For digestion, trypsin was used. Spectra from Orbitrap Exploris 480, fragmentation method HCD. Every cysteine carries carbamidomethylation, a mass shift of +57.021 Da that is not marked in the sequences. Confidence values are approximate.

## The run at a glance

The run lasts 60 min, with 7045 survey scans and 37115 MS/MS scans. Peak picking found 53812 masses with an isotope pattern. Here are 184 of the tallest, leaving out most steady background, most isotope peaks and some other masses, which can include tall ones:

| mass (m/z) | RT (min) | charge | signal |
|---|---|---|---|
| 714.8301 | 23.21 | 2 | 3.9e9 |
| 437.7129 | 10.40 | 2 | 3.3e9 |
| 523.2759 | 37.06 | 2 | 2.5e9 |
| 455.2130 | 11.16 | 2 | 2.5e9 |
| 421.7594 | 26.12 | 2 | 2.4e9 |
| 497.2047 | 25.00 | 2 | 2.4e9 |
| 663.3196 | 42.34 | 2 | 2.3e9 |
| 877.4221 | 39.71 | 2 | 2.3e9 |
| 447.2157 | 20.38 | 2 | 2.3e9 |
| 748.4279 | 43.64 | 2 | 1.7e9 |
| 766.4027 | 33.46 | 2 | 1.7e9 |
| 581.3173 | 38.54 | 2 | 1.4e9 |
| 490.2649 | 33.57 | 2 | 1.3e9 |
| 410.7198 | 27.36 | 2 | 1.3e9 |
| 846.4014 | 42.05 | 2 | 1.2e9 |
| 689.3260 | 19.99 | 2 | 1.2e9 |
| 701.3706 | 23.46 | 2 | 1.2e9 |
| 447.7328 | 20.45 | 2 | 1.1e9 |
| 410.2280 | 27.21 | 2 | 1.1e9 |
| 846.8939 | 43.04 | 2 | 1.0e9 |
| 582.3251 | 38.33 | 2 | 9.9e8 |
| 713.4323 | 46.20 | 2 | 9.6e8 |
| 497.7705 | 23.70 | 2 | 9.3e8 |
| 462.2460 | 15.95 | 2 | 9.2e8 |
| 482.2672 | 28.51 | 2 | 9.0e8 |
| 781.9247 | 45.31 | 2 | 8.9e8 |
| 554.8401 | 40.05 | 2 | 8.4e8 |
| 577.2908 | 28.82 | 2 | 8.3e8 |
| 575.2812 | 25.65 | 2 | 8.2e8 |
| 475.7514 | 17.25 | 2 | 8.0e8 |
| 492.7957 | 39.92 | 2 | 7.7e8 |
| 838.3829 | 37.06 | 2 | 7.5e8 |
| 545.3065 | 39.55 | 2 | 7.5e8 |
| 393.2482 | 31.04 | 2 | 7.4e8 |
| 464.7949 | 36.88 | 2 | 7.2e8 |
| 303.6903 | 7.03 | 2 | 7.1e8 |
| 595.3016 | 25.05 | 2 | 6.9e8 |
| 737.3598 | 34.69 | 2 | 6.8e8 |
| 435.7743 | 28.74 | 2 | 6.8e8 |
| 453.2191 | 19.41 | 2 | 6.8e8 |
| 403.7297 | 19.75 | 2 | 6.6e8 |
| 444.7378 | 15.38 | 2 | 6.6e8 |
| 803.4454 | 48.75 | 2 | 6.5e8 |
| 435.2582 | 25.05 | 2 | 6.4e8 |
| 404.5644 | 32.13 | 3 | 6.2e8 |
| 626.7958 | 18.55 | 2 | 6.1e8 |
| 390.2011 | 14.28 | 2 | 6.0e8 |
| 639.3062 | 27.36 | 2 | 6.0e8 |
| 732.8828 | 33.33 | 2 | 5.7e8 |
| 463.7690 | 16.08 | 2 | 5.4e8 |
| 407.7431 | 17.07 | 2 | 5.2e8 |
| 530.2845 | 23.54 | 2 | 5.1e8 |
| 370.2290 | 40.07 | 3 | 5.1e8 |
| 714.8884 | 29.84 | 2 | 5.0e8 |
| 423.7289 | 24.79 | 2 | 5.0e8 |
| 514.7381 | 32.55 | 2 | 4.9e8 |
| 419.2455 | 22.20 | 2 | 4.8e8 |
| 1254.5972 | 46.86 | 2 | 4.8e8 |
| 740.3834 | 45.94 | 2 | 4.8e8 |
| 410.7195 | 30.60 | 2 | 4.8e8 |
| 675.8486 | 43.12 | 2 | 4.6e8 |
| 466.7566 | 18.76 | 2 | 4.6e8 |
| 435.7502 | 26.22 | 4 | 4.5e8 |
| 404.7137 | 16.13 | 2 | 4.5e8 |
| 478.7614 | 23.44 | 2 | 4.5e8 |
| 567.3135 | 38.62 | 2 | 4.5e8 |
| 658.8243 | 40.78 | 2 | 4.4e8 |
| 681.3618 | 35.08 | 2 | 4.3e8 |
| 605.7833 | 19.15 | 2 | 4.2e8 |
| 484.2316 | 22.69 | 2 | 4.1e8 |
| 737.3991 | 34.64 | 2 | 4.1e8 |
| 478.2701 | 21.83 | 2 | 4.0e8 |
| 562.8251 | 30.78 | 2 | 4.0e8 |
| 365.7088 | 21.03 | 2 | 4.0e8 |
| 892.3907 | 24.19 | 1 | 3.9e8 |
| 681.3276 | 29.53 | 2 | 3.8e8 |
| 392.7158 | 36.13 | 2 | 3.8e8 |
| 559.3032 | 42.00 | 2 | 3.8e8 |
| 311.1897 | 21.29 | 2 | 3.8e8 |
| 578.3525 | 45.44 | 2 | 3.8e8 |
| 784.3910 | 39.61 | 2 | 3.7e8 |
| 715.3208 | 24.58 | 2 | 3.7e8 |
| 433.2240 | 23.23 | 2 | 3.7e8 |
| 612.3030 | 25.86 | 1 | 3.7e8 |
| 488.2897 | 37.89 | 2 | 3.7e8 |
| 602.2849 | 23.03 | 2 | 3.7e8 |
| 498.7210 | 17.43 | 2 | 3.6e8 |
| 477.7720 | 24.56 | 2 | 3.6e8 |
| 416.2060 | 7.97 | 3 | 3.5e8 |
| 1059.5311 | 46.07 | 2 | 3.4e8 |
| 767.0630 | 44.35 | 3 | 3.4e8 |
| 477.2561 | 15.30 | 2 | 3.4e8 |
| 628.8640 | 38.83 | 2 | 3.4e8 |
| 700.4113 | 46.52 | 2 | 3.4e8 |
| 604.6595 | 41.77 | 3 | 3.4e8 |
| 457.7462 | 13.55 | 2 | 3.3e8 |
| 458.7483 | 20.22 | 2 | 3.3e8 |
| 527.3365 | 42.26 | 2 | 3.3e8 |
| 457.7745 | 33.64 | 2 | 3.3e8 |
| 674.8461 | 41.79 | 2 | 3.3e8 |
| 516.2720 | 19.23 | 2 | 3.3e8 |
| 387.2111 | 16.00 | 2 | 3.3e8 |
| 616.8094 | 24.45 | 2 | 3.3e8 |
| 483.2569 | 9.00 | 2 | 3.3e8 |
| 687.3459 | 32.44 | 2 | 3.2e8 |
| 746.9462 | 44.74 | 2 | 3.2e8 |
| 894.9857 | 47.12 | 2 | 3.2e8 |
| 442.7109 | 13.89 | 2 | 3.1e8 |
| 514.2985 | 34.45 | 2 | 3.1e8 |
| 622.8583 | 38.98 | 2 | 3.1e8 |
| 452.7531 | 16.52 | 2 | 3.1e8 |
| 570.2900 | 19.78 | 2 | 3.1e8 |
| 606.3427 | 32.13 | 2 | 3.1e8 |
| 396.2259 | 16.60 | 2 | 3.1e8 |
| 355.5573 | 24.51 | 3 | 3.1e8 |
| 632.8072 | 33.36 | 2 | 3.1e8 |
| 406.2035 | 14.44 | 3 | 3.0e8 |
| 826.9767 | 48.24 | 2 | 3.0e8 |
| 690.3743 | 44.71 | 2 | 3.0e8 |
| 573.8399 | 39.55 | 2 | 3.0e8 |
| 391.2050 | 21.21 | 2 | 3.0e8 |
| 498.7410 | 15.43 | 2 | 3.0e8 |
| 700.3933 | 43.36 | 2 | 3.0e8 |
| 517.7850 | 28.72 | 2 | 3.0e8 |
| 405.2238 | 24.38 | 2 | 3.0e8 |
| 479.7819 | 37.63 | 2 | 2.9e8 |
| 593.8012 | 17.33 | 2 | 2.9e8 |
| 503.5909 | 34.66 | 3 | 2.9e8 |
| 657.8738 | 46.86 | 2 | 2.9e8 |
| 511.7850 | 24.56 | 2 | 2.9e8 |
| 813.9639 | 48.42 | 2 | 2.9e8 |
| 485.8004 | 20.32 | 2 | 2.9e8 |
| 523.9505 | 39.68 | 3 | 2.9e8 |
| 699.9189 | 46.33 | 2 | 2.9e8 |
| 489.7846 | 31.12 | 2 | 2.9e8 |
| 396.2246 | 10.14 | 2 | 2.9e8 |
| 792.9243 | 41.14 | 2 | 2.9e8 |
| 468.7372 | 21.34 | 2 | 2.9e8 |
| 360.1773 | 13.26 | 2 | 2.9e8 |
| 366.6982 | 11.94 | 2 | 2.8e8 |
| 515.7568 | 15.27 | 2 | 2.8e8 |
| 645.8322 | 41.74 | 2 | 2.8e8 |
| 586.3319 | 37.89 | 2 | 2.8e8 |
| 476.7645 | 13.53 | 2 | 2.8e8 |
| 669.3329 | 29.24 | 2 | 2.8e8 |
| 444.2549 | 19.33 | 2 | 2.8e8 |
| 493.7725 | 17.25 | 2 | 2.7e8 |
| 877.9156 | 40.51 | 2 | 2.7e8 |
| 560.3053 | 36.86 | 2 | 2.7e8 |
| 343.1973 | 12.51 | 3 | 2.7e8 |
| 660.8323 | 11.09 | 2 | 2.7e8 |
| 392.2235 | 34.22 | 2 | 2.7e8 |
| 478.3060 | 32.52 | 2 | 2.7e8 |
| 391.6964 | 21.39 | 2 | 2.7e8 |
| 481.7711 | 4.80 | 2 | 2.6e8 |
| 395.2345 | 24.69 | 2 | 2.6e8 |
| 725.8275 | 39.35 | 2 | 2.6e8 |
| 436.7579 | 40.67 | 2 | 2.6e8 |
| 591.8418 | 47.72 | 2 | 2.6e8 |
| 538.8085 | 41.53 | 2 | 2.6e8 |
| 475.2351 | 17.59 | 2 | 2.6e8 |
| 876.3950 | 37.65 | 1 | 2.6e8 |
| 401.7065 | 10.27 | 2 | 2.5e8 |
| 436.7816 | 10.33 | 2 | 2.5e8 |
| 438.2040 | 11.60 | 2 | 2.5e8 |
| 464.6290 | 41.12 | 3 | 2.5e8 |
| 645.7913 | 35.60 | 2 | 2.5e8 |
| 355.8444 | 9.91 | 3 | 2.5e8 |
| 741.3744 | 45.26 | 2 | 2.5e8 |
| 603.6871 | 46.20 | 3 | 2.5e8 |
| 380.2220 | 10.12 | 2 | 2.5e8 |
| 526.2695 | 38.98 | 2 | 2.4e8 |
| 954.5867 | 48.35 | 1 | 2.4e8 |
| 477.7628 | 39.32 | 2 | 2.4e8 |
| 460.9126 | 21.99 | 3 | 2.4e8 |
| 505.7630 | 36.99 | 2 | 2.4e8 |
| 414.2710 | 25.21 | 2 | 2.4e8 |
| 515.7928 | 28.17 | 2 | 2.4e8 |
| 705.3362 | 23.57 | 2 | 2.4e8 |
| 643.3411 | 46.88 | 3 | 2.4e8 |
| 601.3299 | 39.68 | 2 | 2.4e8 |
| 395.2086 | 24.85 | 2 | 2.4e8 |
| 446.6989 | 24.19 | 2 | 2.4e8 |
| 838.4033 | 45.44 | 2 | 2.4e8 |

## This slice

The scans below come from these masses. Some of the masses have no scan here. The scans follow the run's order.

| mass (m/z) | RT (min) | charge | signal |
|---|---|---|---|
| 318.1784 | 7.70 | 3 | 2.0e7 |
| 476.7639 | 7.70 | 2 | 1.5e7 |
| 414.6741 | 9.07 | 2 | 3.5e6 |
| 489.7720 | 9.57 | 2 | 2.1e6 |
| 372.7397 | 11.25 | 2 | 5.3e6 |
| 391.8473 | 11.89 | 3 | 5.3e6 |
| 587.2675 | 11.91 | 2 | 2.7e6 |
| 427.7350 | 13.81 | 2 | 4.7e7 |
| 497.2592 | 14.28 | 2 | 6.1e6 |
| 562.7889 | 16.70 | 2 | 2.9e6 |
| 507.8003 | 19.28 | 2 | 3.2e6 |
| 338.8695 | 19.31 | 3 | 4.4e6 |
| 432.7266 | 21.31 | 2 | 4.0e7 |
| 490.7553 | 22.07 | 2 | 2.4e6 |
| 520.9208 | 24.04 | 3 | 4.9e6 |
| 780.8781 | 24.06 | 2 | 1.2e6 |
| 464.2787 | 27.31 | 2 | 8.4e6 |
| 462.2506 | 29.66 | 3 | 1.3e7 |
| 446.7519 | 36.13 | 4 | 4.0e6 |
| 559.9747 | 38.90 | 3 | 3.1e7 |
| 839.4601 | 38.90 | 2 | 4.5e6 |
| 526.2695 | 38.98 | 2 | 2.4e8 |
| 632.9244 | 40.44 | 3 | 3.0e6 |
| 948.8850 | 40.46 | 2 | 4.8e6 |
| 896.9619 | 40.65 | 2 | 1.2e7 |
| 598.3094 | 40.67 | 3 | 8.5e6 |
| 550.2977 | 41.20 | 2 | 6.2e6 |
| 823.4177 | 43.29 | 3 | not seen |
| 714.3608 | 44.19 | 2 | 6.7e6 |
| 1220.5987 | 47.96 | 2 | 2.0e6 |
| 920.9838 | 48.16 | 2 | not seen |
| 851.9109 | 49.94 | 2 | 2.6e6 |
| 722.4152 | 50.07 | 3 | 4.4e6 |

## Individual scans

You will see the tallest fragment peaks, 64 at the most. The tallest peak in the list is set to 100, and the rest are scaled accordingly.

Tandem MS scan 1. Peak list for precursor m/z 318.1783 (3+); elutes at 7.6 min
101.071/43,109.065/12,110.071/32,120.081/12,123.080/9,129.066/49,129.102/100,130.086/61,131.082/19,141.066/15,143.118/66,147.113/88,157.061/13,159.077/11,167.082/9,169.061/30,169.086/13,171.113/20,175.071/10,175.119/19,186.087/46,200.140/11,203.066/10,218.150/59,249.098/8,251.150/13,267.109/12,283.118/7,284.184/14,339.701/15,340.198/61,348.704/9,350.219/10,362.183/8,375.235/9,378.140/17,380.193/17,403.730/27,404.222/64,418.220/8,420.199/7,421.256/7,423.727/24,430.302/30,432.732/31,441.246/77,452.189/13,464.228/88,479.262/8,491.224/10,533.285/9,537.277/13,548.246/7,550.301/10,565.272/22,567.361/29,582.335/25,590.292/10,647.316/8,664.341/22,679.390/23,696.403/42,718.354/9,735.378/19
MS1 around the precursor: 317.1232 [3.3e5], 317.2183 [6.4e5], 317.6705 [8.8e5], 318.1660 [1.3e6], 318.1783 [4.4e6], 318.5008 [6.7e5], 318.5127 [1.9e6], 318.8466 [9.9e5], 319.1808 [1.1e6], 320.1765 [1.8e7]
Call: AGQEHLVAK, almost certain
Ion assignments: 101.071: a2+ | 110.071: immonium H | 129.066: b2+ | 129.102: y1-H2O+ | 130.086: y1-NH3+ | 143.118: int. VA-CO | 147.113: y1+ | 171.113: int. VA | 186.087: int. GQ | 200.140: y2-H2O+ | 218.150: y2+ | 249.098: int. EH-H2O | 251.150: int. HL | 267.109: int. EH | 284.184: y5++ | 339.701: y6-H2O++ | 348.704: y6++ | 350.219: int. HLV | 362.183: int. EHL-H2O | 380.193: int. EHL | 403.730: y7-H2O++ | 404.222: y7-NH3++ | 421.256: int. HLVA | 430.302: y4+ | 432.732: y8-NH3++ | 441.246: y8++ | 452.189: int. GQEH | 479.262: int. EHLV | 567.361: y5+ | 696.403: y6+ | 718.354: b7-NH3+ | 735.378: b7+

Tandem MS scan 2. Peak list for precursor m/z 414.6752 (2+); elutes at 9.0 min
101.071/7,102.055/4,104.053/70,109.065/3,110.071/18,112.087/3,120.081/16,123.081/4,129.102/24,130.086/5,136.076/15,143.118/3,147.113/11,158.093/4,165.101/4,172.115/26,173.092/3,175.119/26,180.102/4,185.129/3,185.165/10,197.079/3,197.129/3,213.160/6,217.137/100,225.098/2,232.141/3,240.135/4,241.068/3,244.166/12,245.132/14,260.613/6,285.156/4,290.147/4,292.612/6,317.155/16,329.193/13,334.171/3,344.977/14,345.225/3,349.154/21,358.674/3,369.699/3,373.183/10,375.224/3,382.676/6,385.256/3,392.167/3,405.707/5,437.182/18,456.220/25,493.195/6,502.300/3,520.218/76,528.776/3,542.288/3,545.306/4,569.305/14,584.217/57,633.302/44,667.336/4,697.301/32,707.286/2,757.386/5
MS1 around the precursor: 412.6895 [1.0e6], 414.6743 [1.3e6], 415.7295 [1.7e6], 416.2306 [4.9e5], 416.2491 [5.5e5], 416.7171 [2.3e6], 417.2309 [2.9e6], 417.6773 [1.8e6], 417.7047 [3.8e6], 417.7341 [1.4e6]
Call: not identified

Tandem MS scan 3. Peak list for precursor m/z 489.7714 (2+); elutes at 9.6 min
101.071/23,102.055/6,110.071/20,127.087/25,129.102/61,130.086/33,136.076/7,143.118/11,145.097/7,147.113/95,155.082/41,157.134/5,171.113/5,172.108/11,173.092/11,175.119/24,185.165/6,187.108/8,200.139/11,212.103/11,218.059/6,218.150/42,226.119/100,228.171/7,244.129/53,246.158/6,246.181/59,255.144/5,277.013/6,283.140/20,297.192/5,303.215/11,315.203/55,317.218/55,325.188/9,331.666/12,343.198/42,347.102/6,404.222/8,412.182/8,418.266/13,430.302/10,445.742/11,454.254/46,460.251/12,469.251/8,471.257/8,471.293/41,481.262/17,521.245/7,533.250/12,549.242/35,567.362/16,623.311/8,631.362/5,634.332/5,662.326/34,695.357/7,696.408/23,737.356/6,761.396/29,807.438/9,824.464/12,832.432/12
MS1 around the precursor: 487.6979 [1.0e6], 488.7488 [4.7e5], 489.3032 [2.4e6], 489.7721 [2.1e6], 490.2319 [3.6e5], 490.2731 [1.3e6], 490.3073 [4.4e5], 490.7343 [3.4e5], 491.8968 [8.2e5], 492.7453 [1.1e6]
Call: [Delta:H(2)C(2)]-AGQEHLVAK, less likely
Ion assignments: 101.071: immonium Q | 102.055: immonium E | 110.071: immonium H | 127.087: a2+ | 129.102: y1-H2O+ | 130.086: y1-NH3+ | 143.118: int. VA-CO | 147.113: y1+ | 155.082: b2+ | 171.113: int. VA | 200.139: y2-H2O+ | 218.150: y2+ | 255.144: a3+ | 283.140: b3+ | 317.218: y3+ | 331.666: b6++ | 404.222: y7-NH3++ | 412.182: b4+ | 430.302: y4+ | 481.262: p-NH3++ | 521.245: a5+ | 549.242: b5+ | 567.362: y5+ | 634.332: a6+ | 662.326: b6+ | 696.408: y6+ | 761.396: b7+ | 807.438: y7-NH3+ | 824.464: y7+ | 832.432: b8+

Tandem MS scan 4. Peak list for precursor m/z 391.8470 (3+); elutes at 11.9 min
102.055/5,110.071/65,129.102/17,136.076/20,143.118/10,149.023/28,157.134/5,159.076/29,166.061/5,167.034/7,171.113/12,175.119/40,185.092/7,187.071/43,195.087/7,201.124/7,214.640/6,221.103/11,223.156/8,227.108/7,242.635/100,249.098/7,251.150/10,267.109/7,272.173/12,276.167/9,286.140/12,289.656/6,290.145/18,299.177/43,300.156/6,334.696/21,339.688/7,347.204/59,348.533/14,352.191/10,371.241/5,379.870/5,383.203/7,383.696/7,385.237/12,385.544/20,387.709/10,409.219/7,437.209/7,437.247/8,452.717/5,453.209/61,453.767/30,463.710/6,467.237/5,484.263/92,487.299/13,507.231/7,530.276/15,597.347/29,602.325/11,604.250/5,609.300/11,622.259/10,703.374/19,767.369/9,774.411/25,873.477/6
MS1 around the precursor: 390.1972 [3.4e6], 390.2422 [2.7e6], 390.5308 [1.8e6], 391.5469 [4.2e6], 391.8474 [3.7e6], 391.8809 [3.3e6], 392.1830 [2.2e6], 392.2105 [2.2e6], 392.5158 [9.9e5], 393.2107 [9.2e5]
Call: DPGHGTGVYDR, almost certain
Ion assignments: 110.071: immonium H | 136.076: immonium Y | 175.119: y1+ | 185.092: a2+ | 227.108: y3++ | 290.145: y2+ | 452.717: y8++ | 453.209: y3+ | 507.231: int. PGHGTG | 604.250: b7-H2O+ | 609.300: y5+ | 622.259: b7+ | 767.369: y7+

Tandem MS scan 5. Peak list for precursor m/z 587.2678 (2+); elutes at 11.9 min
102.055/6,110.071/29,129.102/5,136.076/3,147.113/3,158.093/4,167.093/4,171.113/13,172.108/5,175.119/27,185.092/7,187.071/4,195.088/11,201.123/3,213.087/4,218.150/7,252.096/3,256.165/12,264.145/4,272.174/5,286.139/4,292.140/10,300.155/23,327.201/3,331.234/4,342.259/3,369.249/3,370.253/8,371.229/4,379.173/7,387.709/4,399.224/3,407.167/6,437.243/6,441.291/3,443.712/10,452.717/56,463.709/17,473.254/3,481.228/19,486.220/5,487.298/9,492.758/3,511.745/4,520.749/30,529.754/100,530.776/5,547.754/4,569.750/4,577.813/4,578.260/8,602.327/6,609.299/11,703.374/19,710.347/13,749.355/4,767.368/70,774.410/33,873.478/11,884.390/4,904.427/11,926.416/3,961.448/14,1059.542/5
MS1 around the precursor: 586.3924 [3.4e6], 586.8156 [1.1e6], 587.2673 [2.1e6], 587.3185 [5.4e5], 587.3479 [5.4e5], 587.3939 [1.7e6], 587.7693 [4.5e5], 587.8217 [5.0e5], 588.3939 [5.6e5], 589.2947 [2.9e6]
Same neutral mass as scan 4, at another charge and at about the same time. The peaks in common include scan 4's y1+, y5+, y7+ and y8++.
Call: DPGHGTGVYDR, almost certain
Ion assignments: 110.071: immonium H | 136.076: immonium Y | 158.093: y1-NH3+ | 167.093: int. GH-CO | 175.119: y1+ | 185.092: a2+ | 195.088: int. GH | 213.087: b2+ | 252.096: b3-H2O+ | 292.140: int. PGH | 379.173: a4+ | 407.167: b4+ | 443.712: y8-H2O++ | 452.717: y8++ | 481.228: y9++ | 520.749: y10-H2O++ | 529.754: y10++ | 578.260: p-H2O++ | 609.299: y5+ | 710.347: y6+ | 749.355: y7-H2O+ | 767.368: y7+ | 884.390: b9+ | 904.427: y8+ | 961.448: y9+

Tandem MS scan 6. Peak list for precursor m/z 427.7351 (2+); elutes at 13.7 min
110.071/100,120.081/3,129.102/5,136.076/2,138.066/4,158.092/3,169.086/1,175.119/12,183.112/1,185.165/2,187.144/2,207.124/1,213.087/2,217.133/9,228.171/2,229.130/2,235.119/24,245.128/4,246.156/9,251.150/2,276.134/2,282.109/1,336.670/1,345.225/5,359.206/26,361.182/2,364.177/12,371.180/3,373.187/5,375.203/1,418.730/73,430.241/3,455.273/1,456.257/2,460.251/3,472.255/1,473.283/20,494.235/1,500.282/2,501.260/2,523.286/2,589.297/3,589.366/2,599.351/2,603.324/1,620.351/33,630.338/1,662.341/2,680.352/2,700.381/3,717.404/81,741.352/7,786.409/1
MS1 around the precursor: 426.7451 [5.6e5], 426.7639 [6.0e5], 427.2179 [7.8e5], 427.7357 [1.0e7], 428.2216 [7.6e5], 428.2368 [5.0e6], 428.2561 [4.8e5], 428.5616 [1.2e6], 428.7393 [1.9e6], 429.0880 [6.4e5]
Call: HPFQVAR, almost certain
Ion assignments: 110.071: immonium H | 120.081: immonium F | 158.092: y1-NH3+ | 175.119: y1+ | 207.124: a2+ | 217.133: int. PF-CO | 229.130: y2-NH3+ | 235.119: b2+ | 245.128: int. PF | 246.156: y2+ | 276.134: int. FQ | 345.225: y3+ | 359.206: y6++ | 364.177: b3-H2O+ | 373.187: int. PFQ | 375.203: int. FQV | 418.730: p-H2O++ | 455.273: y4-H2O+ | 456.257: y4-NH3+ | 472.255: int. PFQV | 473.283: y4+ | 603.324: y5-NH3+ | 620.351: y5+ | 662.341: b6-H2O+ | 680.352: b6+ | 700.381: y6-NH3+ | 717.404: y6+

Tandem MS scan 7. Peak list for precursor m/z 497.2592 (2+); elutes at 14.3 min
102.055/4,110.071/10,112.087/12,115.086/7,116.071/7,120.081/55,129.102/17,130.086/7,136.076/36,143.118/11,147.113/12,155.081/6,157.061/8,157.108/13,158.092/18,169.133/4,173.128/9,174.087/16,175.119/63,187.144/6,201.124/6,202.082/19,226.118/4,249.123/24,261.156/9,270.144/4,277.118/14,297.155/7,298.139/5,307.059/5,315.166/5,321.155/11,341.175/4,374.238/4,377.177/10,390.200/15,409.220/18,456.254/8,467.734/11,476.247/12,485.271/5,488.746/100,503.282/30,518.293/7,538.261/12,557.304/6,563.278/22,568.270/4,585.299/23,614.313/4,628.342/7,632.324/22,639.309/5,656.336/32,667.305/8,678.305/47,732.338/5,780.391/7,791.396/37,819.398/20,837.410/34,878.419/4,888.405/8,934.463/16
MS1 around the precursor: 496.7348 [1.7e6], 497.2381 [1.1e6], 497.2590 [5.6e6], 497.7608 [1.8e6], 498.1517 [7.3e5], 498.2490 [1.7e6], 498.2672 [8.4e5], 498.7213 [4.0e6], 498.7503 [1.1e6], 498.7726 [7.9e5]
Call: RGIEEAYR, almost certain
Ion assignments: 102.055: immonium E | 112.087: immonium R-NH3 | 136.076: immonium Y | 157.108: y1-H2O+ | 158.092: y1-NH3+ | 175.119: y1+ | 321.155: y2-NH3+ | 409.220: y3+ | 456.254: b4+ | 488.746: p-NH3++ | 538.261: y4+ | 557.304: a5+ | 568.270: b5-NH3+ | 585.299: b5+ | 628.342: a6+ | 639.309: b6-NH3+ | 656.336: b6+ | 667.305: y5+ | 780.391: y6+ | 819.398: b7+ | 837.410: y7+
Another precursor seems to contribute: NSLDSVSDR/2 at m/z 496.73, with 202.082: b2+ | 315.166: b3+ | 377.177: y3+ | 476.247: y4+ | 563.278: y5+ | 678.305: y6+ | 878.419: y8+

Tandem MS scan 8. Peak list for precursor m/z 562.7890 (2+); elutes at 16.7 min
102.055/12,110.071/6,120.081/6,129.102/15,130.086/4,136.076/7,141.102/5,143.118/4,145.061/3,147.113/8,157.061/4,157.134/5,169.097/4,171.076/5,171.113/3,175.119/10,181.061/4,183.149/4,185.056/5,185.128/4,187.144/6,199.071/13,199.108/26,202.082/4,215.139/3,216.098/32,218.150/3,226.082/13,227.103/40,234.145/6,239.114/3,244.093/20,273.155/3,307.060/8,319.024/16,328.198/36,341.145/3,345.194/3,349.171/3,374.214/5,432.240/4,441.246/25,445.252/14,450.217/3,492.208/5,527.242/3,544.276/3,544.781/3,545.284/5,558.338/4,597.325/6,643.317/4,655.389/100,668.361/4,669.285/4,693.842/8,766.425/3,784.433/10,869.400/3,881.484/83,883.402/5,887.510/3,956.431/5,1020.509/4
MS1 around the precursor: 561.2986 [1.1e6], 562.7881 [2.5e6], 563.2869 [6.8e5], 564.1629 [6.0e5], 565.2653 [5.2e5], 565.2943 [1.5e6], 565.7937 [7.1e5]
Call: NEPEPIAAQR, almost certain
Ion assignments: 102.055: immonium E | 157.134: int. IA-CO | 175.119: y1+ | 185.128: int. IA | 199.108: int. EP-CO | 216.098: a2+ | 226.082: b2-H2O+ | 227.103: int. EP | 244.093: b2+ | 328.198: y6++ | 341.145: b3+ | 374.214: y3+ | 432.240: y8-H2O++ | 441.246: y8++ | 445.252: y4+ | 558.338: y5+ | 655.389: y6+ | 766.425: y7-H2O+ | 784.433: y7+ | 881.484: y8+

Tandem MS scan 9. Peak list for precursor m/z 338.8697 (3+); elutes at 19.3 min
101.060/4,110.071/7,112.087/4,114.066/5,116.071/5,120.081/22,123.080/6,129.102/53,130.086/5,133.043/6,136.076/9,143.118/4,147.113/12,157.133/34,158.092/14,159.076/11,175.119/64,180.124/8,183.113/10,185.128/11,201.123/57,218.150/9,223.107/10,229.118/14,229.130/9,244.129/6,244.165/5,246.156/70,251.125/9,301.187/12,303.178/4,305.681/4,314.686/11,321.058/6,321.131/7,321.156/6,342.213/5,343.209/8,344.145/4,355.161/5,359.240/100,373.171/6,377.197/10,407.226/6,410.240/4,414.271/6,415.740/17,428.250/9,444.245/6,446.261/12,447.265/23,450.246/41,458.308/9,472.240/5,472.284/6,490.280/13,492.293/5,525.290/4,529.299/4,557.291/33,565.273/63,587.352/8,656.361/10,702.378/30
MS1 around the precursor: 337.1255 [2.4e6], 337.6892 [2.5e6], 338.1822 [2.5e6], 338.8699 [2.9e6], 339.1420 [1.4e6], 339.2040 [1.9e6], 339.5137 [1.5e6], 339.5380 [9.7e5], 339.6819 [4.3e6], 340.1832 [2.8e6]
Call: ALKDEVIAR, almost certain
Ion assignments: 112.087: immonium R-NH3 | 157.133: a2+ | 158.092: y1-NH3+ | 175.119: y1+ | 180.124: y3++ | 185.128: b2+ | 201.123: int. EV-CO | 229.118: int. EV | 229.130: y2-NH3+ | 244.129: int. KD | 246.156: y2+ | 342.213: y3-NH3+ | 344.145: int. DEV | 355.161: int. KDE-H2O | 359.240: y3+ | 373.171: int. KDE | 407.226: y7-NH3++ | 410.240: b4-H2O+ | 415.740: y7++ | 428.250: b4+ | 458.308: y4+ | 472.240: int. KDEV | 472.284: y8++ | 529.299: a5+ | 557.291: b5+ | 587.352: y5+ | 656.361: b6+ | 702.378: y6+

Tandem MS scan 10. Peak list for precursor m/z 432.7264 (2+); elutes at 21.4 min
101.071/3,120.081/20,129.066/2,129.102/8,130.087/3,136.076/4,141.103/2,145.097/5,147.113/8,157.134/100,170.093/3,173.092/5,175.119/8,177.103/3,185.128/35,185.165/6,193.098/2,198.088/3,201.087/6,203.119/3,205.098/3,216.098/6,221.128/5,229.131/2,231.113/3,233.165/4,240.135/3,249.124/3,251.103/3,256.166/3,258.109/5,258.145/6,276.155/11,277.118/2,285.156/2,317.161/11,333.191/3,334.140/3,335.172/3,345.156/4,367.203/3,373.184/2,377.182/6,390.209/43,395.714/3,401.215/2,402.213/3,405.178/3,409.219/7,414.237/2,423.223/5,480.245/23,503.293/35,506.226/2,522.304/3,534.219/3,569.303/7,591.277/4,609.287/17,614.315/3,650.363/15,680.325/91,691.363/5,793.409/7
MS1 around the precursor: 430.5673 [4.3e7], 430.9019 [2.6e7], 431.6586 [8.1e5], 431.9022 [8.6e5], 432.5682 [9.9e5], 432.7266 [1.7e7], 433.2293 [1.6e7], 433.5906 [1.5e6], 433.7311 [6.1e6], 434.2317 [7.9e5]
Call: ALAEGFEK, almost certain
Ion assignments: 120.081: immonium F | 129.102: y1-H2O+ | 130.087: y1-NH3+ | 147.113: y1+ | 157.134: a2+ | 173.092: int. AE-CO | 177.103: int. GF-CO | 185.128: b2+ | 201.087: int. AE | 205.098: int. GF | 249.124: int. FE-CO | 256.166: b3+ | 258.109: int. AEG | 258.145: y2-H2O+ | 276.155: y2+ | 277.118: int. FE | 334.140: int. EGF | 405.178: int. AEGF | 423.223: y3+ | 480.245: y4+ | 591.277: y5-H2O+ | 609.287: y5+ | 680.325: y6+ | 793.409: y7+
Another precursor seems to contribute: GGTFLGSAR/2 at m/z 433.23, with 175.119: y1+ | 216.098: b3+ | 333.191: y3+ | 390.209: y4+ | 503.293: y5+ | 650.363: y6+

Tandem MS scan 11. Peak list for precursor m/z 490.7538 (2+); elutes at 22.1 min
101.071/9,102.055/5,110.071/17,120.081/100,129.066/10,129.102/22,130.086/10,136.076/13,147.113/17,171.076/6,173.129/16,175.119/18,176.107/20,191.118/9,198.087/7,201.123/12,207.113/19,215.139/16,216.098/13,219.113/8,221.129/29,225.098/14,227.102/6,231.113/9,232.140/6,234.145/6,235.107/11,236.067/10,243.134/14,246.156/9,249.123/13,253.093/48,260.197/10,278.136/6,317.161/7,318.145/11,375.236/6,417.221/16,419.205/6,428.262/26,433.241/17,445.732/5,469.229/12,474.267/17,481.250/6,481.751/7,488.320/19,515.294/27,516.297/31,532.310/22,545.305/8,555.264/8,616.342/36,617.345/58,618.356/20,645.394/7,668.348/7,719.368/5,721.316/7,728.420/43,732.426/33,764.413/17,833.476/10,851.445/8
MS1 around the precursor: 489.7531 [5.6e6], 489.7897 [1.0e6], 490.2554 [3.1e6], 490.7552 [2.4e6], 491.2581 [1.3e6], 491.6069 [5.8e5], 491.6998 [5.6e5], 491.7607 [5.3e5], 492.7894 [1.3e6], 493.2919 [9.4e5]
Call: DHPEIELK, almost certain
Ion assignments: 102.055: immonium E | 110.071: immonium H | 129.102: y1-H2O+ | 130.086: y1-NH3+ | 147.113: y1+ | 225.098: a2+ | 253.093: b2+ | 260.197: y2+ | 433.241: y7++ | 481.751: p-H2O++ | 721.316: b6+ | 728.420: y6+

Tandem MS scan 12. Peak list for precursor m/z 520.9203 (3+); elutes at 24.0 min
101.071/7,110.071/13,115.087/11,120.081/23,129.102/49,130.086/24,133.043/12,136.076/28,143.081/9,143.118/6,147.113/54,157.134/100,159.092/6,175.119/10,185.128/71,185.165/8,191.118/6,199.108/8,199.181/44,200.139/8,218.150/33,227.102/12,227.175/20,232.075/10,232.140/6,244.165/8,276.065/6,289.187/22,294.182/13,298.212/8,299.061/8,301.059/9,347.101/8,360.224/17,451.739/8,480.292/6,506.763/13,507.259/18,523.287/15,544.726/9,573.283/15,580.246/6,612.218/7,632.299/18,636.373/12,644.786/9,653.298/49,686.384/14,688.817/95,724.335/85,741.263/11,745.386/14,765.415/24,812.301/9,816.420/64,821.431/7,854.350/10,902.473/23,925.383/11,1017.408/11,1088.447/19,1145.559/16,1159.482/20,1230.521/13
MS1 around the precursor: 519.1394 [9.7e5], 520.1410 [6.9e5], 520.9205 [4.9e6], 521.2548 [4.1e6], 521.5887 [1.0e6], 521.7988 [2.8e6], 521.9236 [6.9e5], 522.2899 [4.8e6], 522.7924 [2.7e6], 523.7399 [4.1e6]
Call: LAACDQHELYAAAK, almost certain
Ion assignments: 101.071: immonium Q | 110.071: immonium H | 115.087: int. AA-CO | 129.102: y1-H2O+ | 130.086: y1-NH3+ | 133.043: immonium C(cam) | 136.076: immonium Y | 143.081: int. AA | 147.113: y1+ | 157.134: a2+ | 185.128: b2+ | 200.139: y2-H2O+ | 218.150: y2+ | 232.075: int. AC | 276.065: int. CD | 289.187: y3+ | 347.101: int. ACD | 360.224: y4+ | 451.739: y8++ | 506.763: y9-H2O++ | 507.259: y9-NH3++ | 523.287: y5+ | 573.283: y10++ | 636.373: y6+ | 644.786: y11-NH3++ | 653.298: y11++ | 688.817: y12++ | 724.335: y13++ | 765.415: y7+ | 902.473: y8+ | 925.383: b8+ | 1145.559: y10+

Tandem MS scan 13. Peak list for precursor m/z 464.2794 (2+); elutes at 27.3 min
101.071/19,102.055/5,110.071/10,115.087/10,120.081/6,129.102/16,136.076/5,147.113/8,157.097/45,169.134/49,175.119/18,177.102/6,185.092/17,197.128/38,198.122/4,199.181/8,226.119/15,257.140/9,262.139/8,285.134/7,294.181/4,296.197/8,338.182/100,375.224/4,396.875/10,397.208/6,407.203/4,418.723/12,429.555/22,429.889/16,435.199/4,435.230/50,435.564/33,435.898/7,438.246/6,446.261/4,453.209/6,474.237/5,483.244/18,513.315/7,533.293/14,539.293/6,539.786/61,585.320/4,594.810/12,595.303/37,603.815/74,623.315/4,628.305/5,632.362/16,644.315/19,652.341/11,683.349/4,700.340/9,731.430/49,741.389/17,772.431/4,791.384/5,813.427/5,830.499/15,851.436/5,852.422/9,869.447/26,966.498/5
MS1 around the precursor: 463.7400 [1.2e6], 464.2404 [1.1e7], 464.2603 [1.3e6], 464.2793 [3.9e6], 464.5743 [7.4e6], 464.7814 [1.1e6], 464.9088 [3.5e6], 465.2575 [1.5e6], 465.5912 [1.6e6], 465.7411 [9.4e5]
Call: PVVVSALDK, almost certain
Ion assignments: 129.102: y1-H2O+ | 147.113: y1+ | 169.134: a2+ | 197.128: b2+ | 262.139: y2+ | 296.197: b3+ | 375.224: y3+ | 446.261: y4+ | 533.293: y5+ | 632.362: y6+ | 731.430: y7+ | 830.499: y8+

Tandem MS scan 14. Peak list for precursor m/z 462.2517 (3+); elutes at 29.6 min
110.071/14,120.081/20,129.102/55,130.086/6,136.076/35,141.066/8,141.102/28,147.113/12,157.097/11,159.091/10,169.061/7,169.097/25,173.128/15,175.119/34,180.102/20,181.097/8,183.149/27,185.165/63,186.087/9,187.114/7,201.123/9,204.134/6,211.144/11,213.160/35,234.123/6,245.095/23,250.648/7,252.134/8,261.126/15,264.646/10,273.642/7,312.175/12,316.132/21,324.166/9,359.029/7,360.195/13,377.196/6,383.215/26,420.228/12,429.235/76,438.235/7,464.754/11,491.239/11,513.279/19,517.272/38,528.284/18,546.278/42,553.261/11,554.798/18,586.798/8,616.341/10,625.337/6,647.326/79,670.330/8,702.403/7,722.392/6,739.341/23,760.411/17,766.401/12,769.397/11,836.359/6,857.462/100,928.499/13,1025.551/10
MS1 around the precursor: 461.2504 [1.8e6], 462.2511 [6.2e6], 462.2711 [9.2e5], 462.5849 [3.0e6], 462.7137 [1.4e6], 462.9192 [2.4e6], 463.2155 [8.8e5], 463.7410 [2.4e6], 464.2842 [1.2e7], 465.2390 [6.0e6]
Call: VLM[Oxidation]PAPITYAHR, almost certain
Ion assignments: 110.071: immonium H | 136.076: immonium Y | 141.102: int. PA-CO | 169.097: int. PA | 175.119: y1+ | 183.149: int. PI-CO | 185.165: a2+ | 211.144: int. PI | 213.160: b2+ | 245.095: int. M[Oxidation]P | 261.126: int. LM[Oxidation] | 273.642: y4++ | 312.175: y2+ | 316.132: int. M[Oxidation]PA | 324.166: y5++ | 360.195: b3+ | 383.215: y3+ | 420.228: y7-H2O++ | 429.235: y7++ | 464.754: y8++ | 513.279: y9++ | 528.284: b5+ | 546.278: y4+ | 554.798: y10-CH4SO++ | 586.798: y10++ | 625.337: b6+ | 647.326: y5+ | 760.411: y6+ | 857.462: y7+ | 928.499: y8+ | 1025.551: y9+

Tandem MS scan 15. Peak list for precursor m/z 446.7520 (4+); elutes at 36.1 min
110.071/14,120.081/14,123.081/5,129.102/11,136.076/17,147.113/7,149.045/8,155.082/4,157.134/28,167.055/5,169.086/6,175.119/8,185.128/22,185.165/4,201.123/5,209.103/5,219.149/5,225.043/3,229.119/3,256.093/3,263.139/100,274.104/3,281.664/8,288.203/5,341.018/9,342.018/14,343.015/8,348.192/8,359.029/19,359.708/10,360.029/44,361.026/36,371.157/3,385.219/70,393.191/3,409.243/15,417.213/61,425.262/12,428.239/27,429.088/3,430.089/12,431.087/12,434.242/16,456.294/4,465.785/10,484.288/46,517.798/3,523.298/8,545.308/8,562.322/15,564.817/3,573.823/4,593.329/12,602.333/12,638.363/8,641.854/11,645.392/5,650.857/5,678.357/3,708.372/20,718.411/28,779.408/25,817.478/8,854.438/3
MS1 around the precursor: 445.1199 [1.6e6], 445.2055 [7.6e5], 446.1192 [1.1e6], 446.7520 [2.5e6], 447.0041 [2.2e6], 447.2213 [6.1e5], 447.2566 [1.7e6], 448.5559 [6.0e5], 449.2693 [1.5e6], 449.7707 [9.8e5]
Call: RLDVPGTDLVGVHHLR, almost certain
Ion assignments: 110.071: immonium H | 175.119: y1+ | 256.093: int. GTD-H2O | 274.104: int. GTD | 281.664: y4++ | 288.203: y2+ | 359.708: y6++ | 371.157: int. PGTD | 385.219: b3+ | 409.243: y7++ | 425.262: y3+ | 434.242: y12+++ | 456.294: a4+ | 465.785: y8++ | 484.288: b4+ | 523.298: y9++ | 562.322: y4+ | 564.817: y10-H2O++ | 573.823: y10++ | 593.329: y11-H2O++ | 602.333: y11++ | 638.363: b6+ | 641.854: y12-H2O++ | 650.857: y12++ | 718.411: y6+ | 817.478: y7+ | 854.438: b8+

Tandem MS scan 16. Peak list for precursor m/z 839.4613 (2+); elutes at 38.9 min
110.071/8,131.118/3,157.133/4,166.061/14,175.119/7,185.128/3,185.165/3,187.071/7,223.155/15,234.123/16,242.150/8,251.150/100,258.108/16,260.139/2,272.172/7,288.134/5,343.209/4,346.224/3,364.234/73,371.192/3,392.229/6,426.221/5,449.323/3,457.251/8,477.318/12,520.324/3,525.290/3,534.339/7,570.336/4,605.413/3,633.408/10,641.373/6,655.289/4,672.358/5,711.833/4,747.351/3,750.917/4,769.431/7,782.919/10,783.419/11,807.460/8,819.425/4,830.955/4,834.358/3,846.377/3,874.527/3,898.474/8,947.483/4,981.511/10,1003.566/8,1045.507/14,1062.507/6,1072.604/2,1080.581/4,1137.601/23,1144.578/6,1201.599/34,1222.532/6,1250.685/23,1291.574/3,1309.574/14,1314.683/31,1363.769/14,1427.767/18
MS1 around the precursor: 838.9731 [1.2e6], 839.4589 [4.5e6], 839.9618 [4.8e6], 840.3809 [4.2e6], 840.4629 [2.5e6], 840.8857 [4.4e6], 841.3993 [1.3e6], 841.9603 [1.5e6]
Call: LHILGVM[Oxidation]EQAINAPR, almost certain
Ion assignments: 110.071: immonium H | 157.133: int. AI-CO | 175.119: y1+ | 185.128: int. AI | 223.155: a2+ | 251.150: b2+ | 272.172: y2+ | 343.209: y3+ | 346.224: b3-H2O+ | 364.234: b3+ | 449.323: a4+ | 457.251: y4+ | 477.318: b4+ | 534.339: b5+ | 570.336: y5+ | 605.413: a6+ | 633.408: b6+ | 641.373: y6+ | 750.917: y14-CH4SO++ | 769.431: y7+ | 782.919: y14++ | 783.419: y14++ M+1 | 807.460: p-CH4SO++ | 898.474: y8+ | 981.511: y9-CH4SO+ | 1045.507: y9+ | 1080.581: y10-CH4SO+ | 1137.601: y11-CH4SO+ | 1144.578: y10+ | 1201.599: y11+ | 1250.685: y12-CH4SO+ | 1314.683: y12+ | 1363.769: y13-CH4SO+ | 1427.767: y13+
Another precursor seems to contribute: DAALSCDQFFVNHR/2 at m/z 840.38, with 187.071: b2+ | 258.108: b3+ | 371.192: b4+ | 426.221: y3+ | 525.290: y4+ | 672.358: y5+ | 819.425: y6+ | 947.483: y7+ | 1062.507: y8+ | 1309.574: y10+

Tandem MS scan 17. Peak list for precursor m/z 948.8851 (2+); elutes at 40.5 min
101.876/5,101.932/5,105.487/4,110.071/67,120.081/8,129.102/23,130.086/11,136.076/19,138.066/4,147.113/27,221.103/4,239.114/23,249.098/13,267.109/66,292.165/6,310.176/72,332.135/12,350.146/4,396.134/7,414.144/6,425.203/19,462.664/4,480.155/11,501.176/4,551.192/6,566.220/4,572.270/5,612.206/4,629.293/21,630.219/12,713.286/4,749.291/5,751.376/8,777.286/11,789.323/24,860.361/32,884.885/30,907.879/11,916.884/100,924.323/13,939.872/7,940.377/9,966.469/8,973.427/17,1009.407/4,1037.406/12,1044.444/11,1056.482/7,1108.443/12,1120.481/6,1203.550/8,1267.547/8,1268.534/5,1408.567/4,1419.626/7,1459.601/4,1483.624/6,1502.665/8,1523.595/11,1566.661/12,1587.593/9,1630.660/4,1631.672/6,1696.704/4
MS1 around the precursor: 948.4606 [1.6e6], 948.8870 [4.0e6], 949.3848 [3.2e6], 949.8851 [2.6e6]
Call: HEM[Oxidation]SEFM[Oxidation]IACGFDYK, almost certain
Ion assignments: 110.071: immonium H | 120.081: immonium F | 129.102: y1-H2O+ | 130.086: y1-NH3+ | 136.076: immonium Y | 147.113: y1+ | 239.114: a2+ | 249.098: b2-H2O+ | 267.109: b2+ | 292.165: y2-H2O+ | 310.176: y2+ | 350.146: b3-CH4SO+ | 396.134: b3-H2O+ | 414.144: b3+ | 425.203: y3+ | 462.664: b7++ | 480.155: int. CGFD | 501.176: b4+ | 566.220: b5-CH4SO+ | 572.270: y4+ | 612.206: b5-H2O+ | 629.293: y5+ | 630.219: b5+ | 713.286: b6-CH4SO+ | 749.291: a6+ | 777.286: b6+ | 789.323: y6+ | 860.361: y7+ | 916.884: p-CH4SO++ | 924.323: b7+ | 939.872: p-H2O++ | 940.377: p-NH3++ | 1009.407: a8+ | 1037.406: b8+ | 1044.444: b9-CH4SO+ | 1056.482: y9-CH4SO+ | 1108.443: b9+ | 1120.481: y9+ | 1203.550: y10-CH4SO+ | 1267.547: y10+ | 1408.567: b12-CH4SO+ | 1419.626: y12-CH4SO+ | 1483.624: y12+ | 1523.595: b13-CH4SO+ | 1566.661: y13-CH4SO+ | 1587.593: b13+ | 1630.660: y13+ | 1631.672: y13+ M+1

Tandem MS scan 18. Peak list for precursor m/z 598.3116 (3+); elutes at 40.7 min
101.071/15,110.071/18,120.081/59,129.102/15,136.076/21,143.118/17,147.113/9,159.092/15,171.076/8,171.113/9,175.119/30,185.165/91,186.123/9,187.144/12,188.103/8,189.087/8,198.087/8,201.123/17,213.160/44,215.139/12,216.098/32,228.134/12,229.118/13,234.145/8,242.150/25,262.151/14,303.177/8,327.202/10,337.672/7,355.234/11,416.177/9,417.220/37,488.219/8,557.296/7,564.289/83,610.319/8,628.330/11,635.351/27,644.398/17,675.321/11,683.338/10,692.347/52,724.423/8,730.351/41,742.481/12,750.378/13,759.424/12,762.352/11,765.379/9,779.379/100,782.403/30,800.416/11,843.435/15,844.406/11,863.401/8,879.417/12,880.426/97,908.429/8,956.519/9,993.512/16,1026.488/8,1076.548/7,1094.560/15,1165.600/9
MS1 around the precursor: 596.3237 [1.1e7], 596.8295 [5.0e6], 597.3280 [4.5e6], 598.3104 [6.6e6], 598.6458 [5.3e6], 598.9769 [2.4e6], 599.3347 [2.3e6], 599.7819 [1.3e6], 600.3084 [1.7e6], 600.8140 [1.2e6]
Call: VLNTEAATLTSQFNQR, almost certain
Ion assignments: 101.071: immonium Q | 120.081: immonium F | 171.076: int. TS-H2O | 175.119: y1+ | 185.165: a2+ | 187.144: int. TL-CO | 188.103: int. NT-CO | 189.087: int. TS | 198.087: int. NT-H2O | 213.160: b2+ | 215.139: int. TL | 216.098: int. NT | 228.134: int. LN | 303.177: y2+ | 327.202: b3+ | 416.177: int. NTEA | 417.220: y3+ | 557.296: b5+ | 564.289: y4+ | 610.319: b6-H2O+ | 628.330: b6+ | 675.321: y5-NH3+ | 683.338: y12++ | 692.347: y5+ | 762.352: y6-NH3+ | 779.379: y6+ | 782.403: b8-H2O+ | 800.416: b8+ | 863.401: y7-NH3+ | 880.426: y7+ | 993.512: y8+ | 1076.548: y9-H2O+ | 1094.560: y9+ | 1165.600: y10+

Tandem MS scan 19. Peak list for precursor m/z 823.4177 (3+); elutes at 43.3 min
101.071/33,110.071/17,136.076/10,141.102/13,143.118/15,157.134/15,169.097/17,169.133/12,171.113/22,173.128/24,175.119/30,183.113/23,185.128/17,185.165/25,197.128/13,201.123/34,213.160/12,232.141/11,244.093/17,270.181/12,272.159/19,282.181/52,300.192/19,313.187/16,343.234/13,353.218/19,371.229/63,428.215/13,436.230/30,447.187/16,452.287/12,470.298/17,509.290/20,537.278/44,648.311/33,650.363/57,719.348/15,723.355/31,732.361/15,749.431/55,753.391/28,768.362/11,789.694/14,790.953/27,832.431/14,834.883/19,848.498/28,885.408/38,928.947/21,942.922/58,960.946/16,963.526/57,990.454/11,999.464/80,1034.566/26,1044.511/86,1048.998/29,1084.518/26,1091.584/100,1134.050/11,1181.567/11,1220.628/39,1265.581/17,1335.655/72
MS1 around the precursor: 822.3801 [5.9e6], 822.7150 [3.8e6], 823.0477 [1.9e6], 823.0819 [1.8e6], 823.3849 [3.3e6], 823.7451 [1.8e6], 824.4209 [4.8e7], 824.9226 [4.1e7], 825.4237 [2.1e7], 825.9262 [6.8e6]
Call: VTVAVIDTGVDDTHPDLAPNFDR isolated at M+1, highly likely
Ion assignments: 110.071: immonium H | 141.102: int. AP-CO | 143.118: int. VA-CO | 157.134: int. LA-CO | 169.097: int. AP | 171.113: int. VA | 173.128: a2+ | 175.119: y1+ | 183.113: b2-H2O+ | 185.128: int. LA | 185.165: int. VI-CO | 201.123: b2+ | 213.160: int. VI | 270.181: int. VAV | 272.159: int. TVA | 282.181: b3-H2O+ | 300.192: b3+ | 343.234: a4+ | 353.218: b4-H2O+ | 371.229: b4+ | 452.287: b5-H2O+ | 470.298: b5+ | 648.311: y5+ | 719.348: y6+ | 832.431: y7+ | 834.883: y15++ | 885.408: y16++ | 942.922: y17++ | 990.454: y18-H2O++ | 999.464: y18++ | 1044.511: y9+ | 1048.998: y19++ | 1084.518: y20++ | 1134.050: y21++ | 1181.567: y10+ | 1265.581: y11-NH3+

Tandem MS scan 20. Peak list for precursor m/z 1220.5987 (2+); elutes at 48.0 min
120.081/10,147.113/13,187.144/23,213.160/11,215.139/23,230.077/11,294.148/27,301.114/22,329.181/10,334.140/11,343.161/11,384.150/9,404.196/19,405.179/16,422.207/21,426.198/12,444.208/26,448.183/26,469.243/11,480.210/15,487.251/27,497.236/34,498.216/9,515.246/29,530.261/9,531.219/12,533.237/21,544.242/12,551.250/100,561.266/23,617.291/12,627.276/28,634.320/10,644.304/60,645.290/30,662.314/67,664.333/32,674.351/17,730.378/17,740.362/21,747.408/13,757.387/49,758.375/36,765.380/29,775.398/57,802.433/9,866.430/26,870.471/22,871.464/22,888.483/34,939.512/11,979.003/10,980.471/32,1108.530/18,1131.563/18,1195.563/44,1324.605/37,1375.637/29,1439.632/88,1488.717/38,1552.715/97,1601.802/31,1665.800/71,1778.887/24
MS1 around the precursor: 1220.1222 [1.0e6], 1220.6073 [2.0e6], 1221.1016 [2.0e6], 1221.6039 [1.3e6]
Call: TLNDAFIILDESQNTTIEQM[Oxidation]K, almost certain
Ion assignments: 120.081: immonium F | 147.113: y1+ | 187.144: a2+ | 215.139: b2+ | 230.077: int. ND | 294.148: y2+ | 301.114: int. NDA | 329.181: b3+ | 334.140: int. DAF | 343.161: int. LND | 404.196: y3-H2O+ | 405.179: y3-NH3+ | 422.207: y3+ | 426.198: b4-H2O+ | 444.208: b4+ | 448.183: int. NDAF | 487.251: a5+ | 497.236: b5-H2O+ | 498.216: b5-NH3+ | 515.246: b5+ | 533.237: y4-H2O+ | 551.250: y4+ | 634.320: a6+ | 644.304: b6-H2O+ | 645.290: b6-NH3+ | 662.314: b6+ | 664.333: y5+ | 747.408: a7+ | 757.387: b7-H2O+ | 758.375: b7-NH3+ | 765.380: y6+ | 775.398: b7+ | 802.433: y7-CH4SO+ | 866.430: y7+ | 870.471: b8-H2O+ | 871.464: b8-NH3+ | 888.483: b8+ | 980.471: y8+ | 1108.530: y9+ | 1131.563: y10-CH4SO+ | 1195.563: y10+ | 1324.605: y11+ | 1375.637: y12-CH4SO+ | 1439.632: y12+ | 1488.717: y13-CH4SO+ | 1552.715: y13+ | 1601.802: y14-CH4SO+ | 1665.800: y14+ | 1778.887: y15+

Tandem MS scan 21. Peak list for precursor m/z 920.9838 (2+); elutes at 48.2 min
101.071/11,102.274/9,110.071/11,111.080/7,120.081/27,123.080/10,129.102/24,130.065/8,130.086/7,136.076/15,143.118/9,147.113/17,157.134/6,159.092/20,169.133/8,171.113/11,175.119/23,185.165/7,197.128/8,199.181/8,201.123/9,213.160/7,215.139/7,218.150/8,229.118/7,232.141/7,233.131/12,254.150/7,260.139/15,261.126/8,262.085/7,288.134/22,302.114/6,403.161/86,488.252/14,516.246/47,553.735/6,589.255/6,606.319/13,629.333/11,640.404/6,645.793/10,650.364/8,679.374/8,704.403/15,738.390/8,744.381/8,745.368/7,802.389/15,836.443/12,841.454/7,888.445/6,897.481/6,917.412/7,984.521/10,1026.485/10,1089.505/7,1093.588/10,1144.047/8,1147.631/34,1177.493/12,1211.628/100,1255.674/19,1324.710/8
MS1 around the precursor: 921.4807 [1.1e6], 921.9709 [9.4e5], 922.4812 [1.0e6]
Call: TWDLIPLCHPLM[Oxidation]LSK isolated at M+1, almost certain
Ion assignments: 110.071: immonium H | 129.102: y1-H2O+ | 130.086: y1-NH3+ | 147.113: y1+ | 159.092: immonium W | 201.123: int. LS | 229.118: int. DL | 233.131: int. LM[Oxidation]-CO | 260.139: a2+ | 261.126: int. LM[Oxidation] | 288.134: b2+ | 302.114: int. WD | 403.161: b3+ | 488.252: a4+ | 516.246: b4+ | 606.319: y10++ | 629.333: b5+ | 640.404: y6-CH4SO+ | 704.403: y6+ | 841.454: y7+ | 1147.631: y10-CH4SO+ | 1211.628: y10+ | 1324.710: y11+

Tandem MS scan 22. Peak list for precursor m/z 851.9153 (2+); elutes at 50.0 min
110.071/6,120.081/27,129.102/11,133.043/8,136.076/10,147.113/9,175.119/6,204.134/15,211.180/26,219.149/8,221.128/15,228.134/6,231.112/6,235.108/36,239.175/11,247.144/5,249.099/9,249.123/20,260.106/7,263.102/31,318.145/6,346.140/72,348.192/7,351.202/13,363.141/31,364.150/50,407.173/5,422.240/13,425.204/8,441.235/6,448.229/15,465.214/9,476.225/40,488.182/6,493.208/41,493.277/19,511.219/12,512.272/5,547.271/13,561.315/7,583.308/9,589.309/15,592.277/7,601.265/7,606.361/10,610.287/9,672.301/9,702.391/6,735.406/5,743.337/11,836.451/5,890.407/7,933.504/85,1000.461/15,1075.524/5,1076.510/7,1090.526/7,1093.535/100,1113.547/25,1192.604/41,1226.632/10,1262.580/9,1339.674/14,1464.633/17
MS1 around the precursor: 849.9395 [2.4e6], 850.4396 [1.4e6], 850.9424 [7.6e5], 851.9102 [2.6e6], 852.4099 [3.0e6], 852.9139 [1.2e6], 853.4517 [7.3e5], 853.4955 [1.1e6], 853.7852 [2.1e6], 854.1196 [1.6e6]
Call: DFTFVCPTEIAAFGK, highly likely
Ion assignments: 120.081: immonium F | 129.102: y1-H2O+ | 133.043: immonium C(cam) | 147.113: y1+ | 204.134: y2+ | 219.149: int. FV-CO | 221.128: int. FT-CO | 231.112: int. FT-H2O | 235.108: a2+ | 247.144: int. FV | 249.123: int. FT | 260.106: int. VC | 263.102: b2+ | 346.140: b3-H2O+ | 348.192: int. TFV | 351.202: y3+ | 364.150: b3+ | 407.173: int. FVC | 422.240: y4+ | 441.235: int. PTEI | 488.182: int. CPTE | 493.208: b4-H2O+ | 493.277: y5+ | 511.219: b4+ | 512.272: int. PTEIA | 547.271: y10++ | 583.308: int. PTEIAA | 592.277: b5-H2O+ | 606.361: y6+ | 610.287: b5+ | 735.406: y7+ | 836.451: y8+ | 933.504: y9+ | 1075.524: y10-H2O+ | 1076.510: y10-NH3+ | 1093.535: y10+ | 1192.604: y11+ | 1339.674: y12+

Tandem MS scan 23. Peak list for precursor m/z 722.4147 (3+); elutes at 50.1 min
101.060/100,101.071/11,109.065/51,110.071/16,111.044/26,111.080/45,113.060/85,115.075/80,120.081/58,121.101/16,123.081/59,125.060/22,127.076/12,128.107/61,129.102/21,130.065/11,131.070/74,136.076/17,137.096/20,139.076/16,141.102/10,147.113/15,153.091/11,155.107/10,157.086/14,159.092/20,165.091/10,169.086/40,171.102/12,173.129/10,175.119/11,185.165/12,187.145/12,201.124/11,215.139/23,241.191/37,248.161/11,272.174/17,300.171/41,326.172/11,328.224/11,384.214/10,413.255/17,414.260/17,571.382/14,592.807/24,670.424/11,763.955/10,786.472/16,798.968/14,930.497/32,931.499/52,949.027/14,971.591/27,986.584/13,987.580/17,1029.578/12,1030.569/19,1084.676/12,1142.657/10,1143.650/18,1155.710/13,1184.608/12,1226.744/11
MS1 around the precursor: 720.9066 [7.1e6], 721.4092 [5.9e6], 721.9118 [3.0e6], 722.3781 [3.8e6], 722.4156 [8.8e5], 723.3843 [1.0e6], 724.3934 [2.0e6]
Call: unknown

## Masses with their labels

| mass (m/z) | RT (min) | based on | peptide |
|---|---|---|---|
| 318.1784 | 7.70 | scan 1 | AGQEHLVAK |
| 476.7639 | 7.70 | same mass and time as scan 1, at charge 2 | AGQEHLVAK |
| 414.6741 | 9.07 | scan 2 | unknown |
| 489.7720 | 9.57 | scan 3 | [Delta:H(2)C(2)]-AGQEHLVAK (only a guess) |
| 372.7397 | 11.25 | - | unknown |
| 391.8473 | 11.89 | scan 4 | DPGHGTGVYDR |
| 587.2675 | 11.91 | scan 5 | DPGHGTGVYDR |
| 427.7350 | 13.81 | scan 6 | HPFQVAR |
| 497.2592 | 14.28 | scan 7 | RGIEEAYR |
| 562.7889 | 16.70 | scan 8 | NEPEPIAAQR |
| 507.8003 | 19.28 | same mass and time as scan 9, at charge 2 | ALKDEVIAR |
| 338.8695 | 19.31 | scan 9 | ALKDEVIAR |
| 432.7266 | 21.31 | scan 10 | ALAEGFEK |
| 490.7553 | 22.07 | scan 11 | DHPEIELK |
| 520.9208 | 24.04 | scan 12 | LAACDQHELYAAAK |
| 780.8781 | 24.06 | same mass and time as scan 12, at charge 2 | LAACDQHELYAAAK |
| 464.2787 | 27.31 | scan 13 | PVVVSALDK |
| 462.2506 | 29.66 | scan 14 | VLM[Oxidation]PAPITYAHR |
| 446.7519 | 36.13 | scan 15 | RLDVPGTDLVGVHHLR |
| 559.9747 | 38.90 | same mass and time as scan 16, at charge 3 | LHILGVM[Oxidation]EQAINAPR |
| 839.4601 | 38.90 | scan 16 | LHILGVM[Oxidation]EQAINAPR |
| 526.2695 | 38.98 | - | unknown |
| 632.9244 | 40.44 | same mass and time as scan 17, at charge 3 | HEM[Oxidation]SEFM[Oxidation]IACGFDYK |
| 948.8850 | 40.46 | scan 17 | HEM[Oxidation]SEFM[Oxidation]IACGFDYK |
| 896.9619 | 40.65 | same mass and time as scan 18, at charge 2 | VLNTEAATLTSQFNQR |
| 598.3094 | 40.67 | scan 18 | VLNTEAATLTSQFNQR |
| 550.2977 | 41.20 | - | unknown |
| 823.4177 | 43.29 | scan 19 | VTVAVIDTGVDDTHPDLAPNFDR isolated at M+1 |
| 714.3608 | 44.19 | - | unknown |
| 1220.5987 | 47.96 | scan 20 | TLNDAFIILDESQNTTIEQM[Oxidation]K |
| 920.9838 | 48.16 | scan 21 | TWDLIPLCHPLM[Oxidation]LSK isolated at M+1 |
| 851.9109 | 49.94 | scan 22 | DFTFVCPTEIAAFGK |
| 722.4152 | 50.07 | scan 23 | unknown |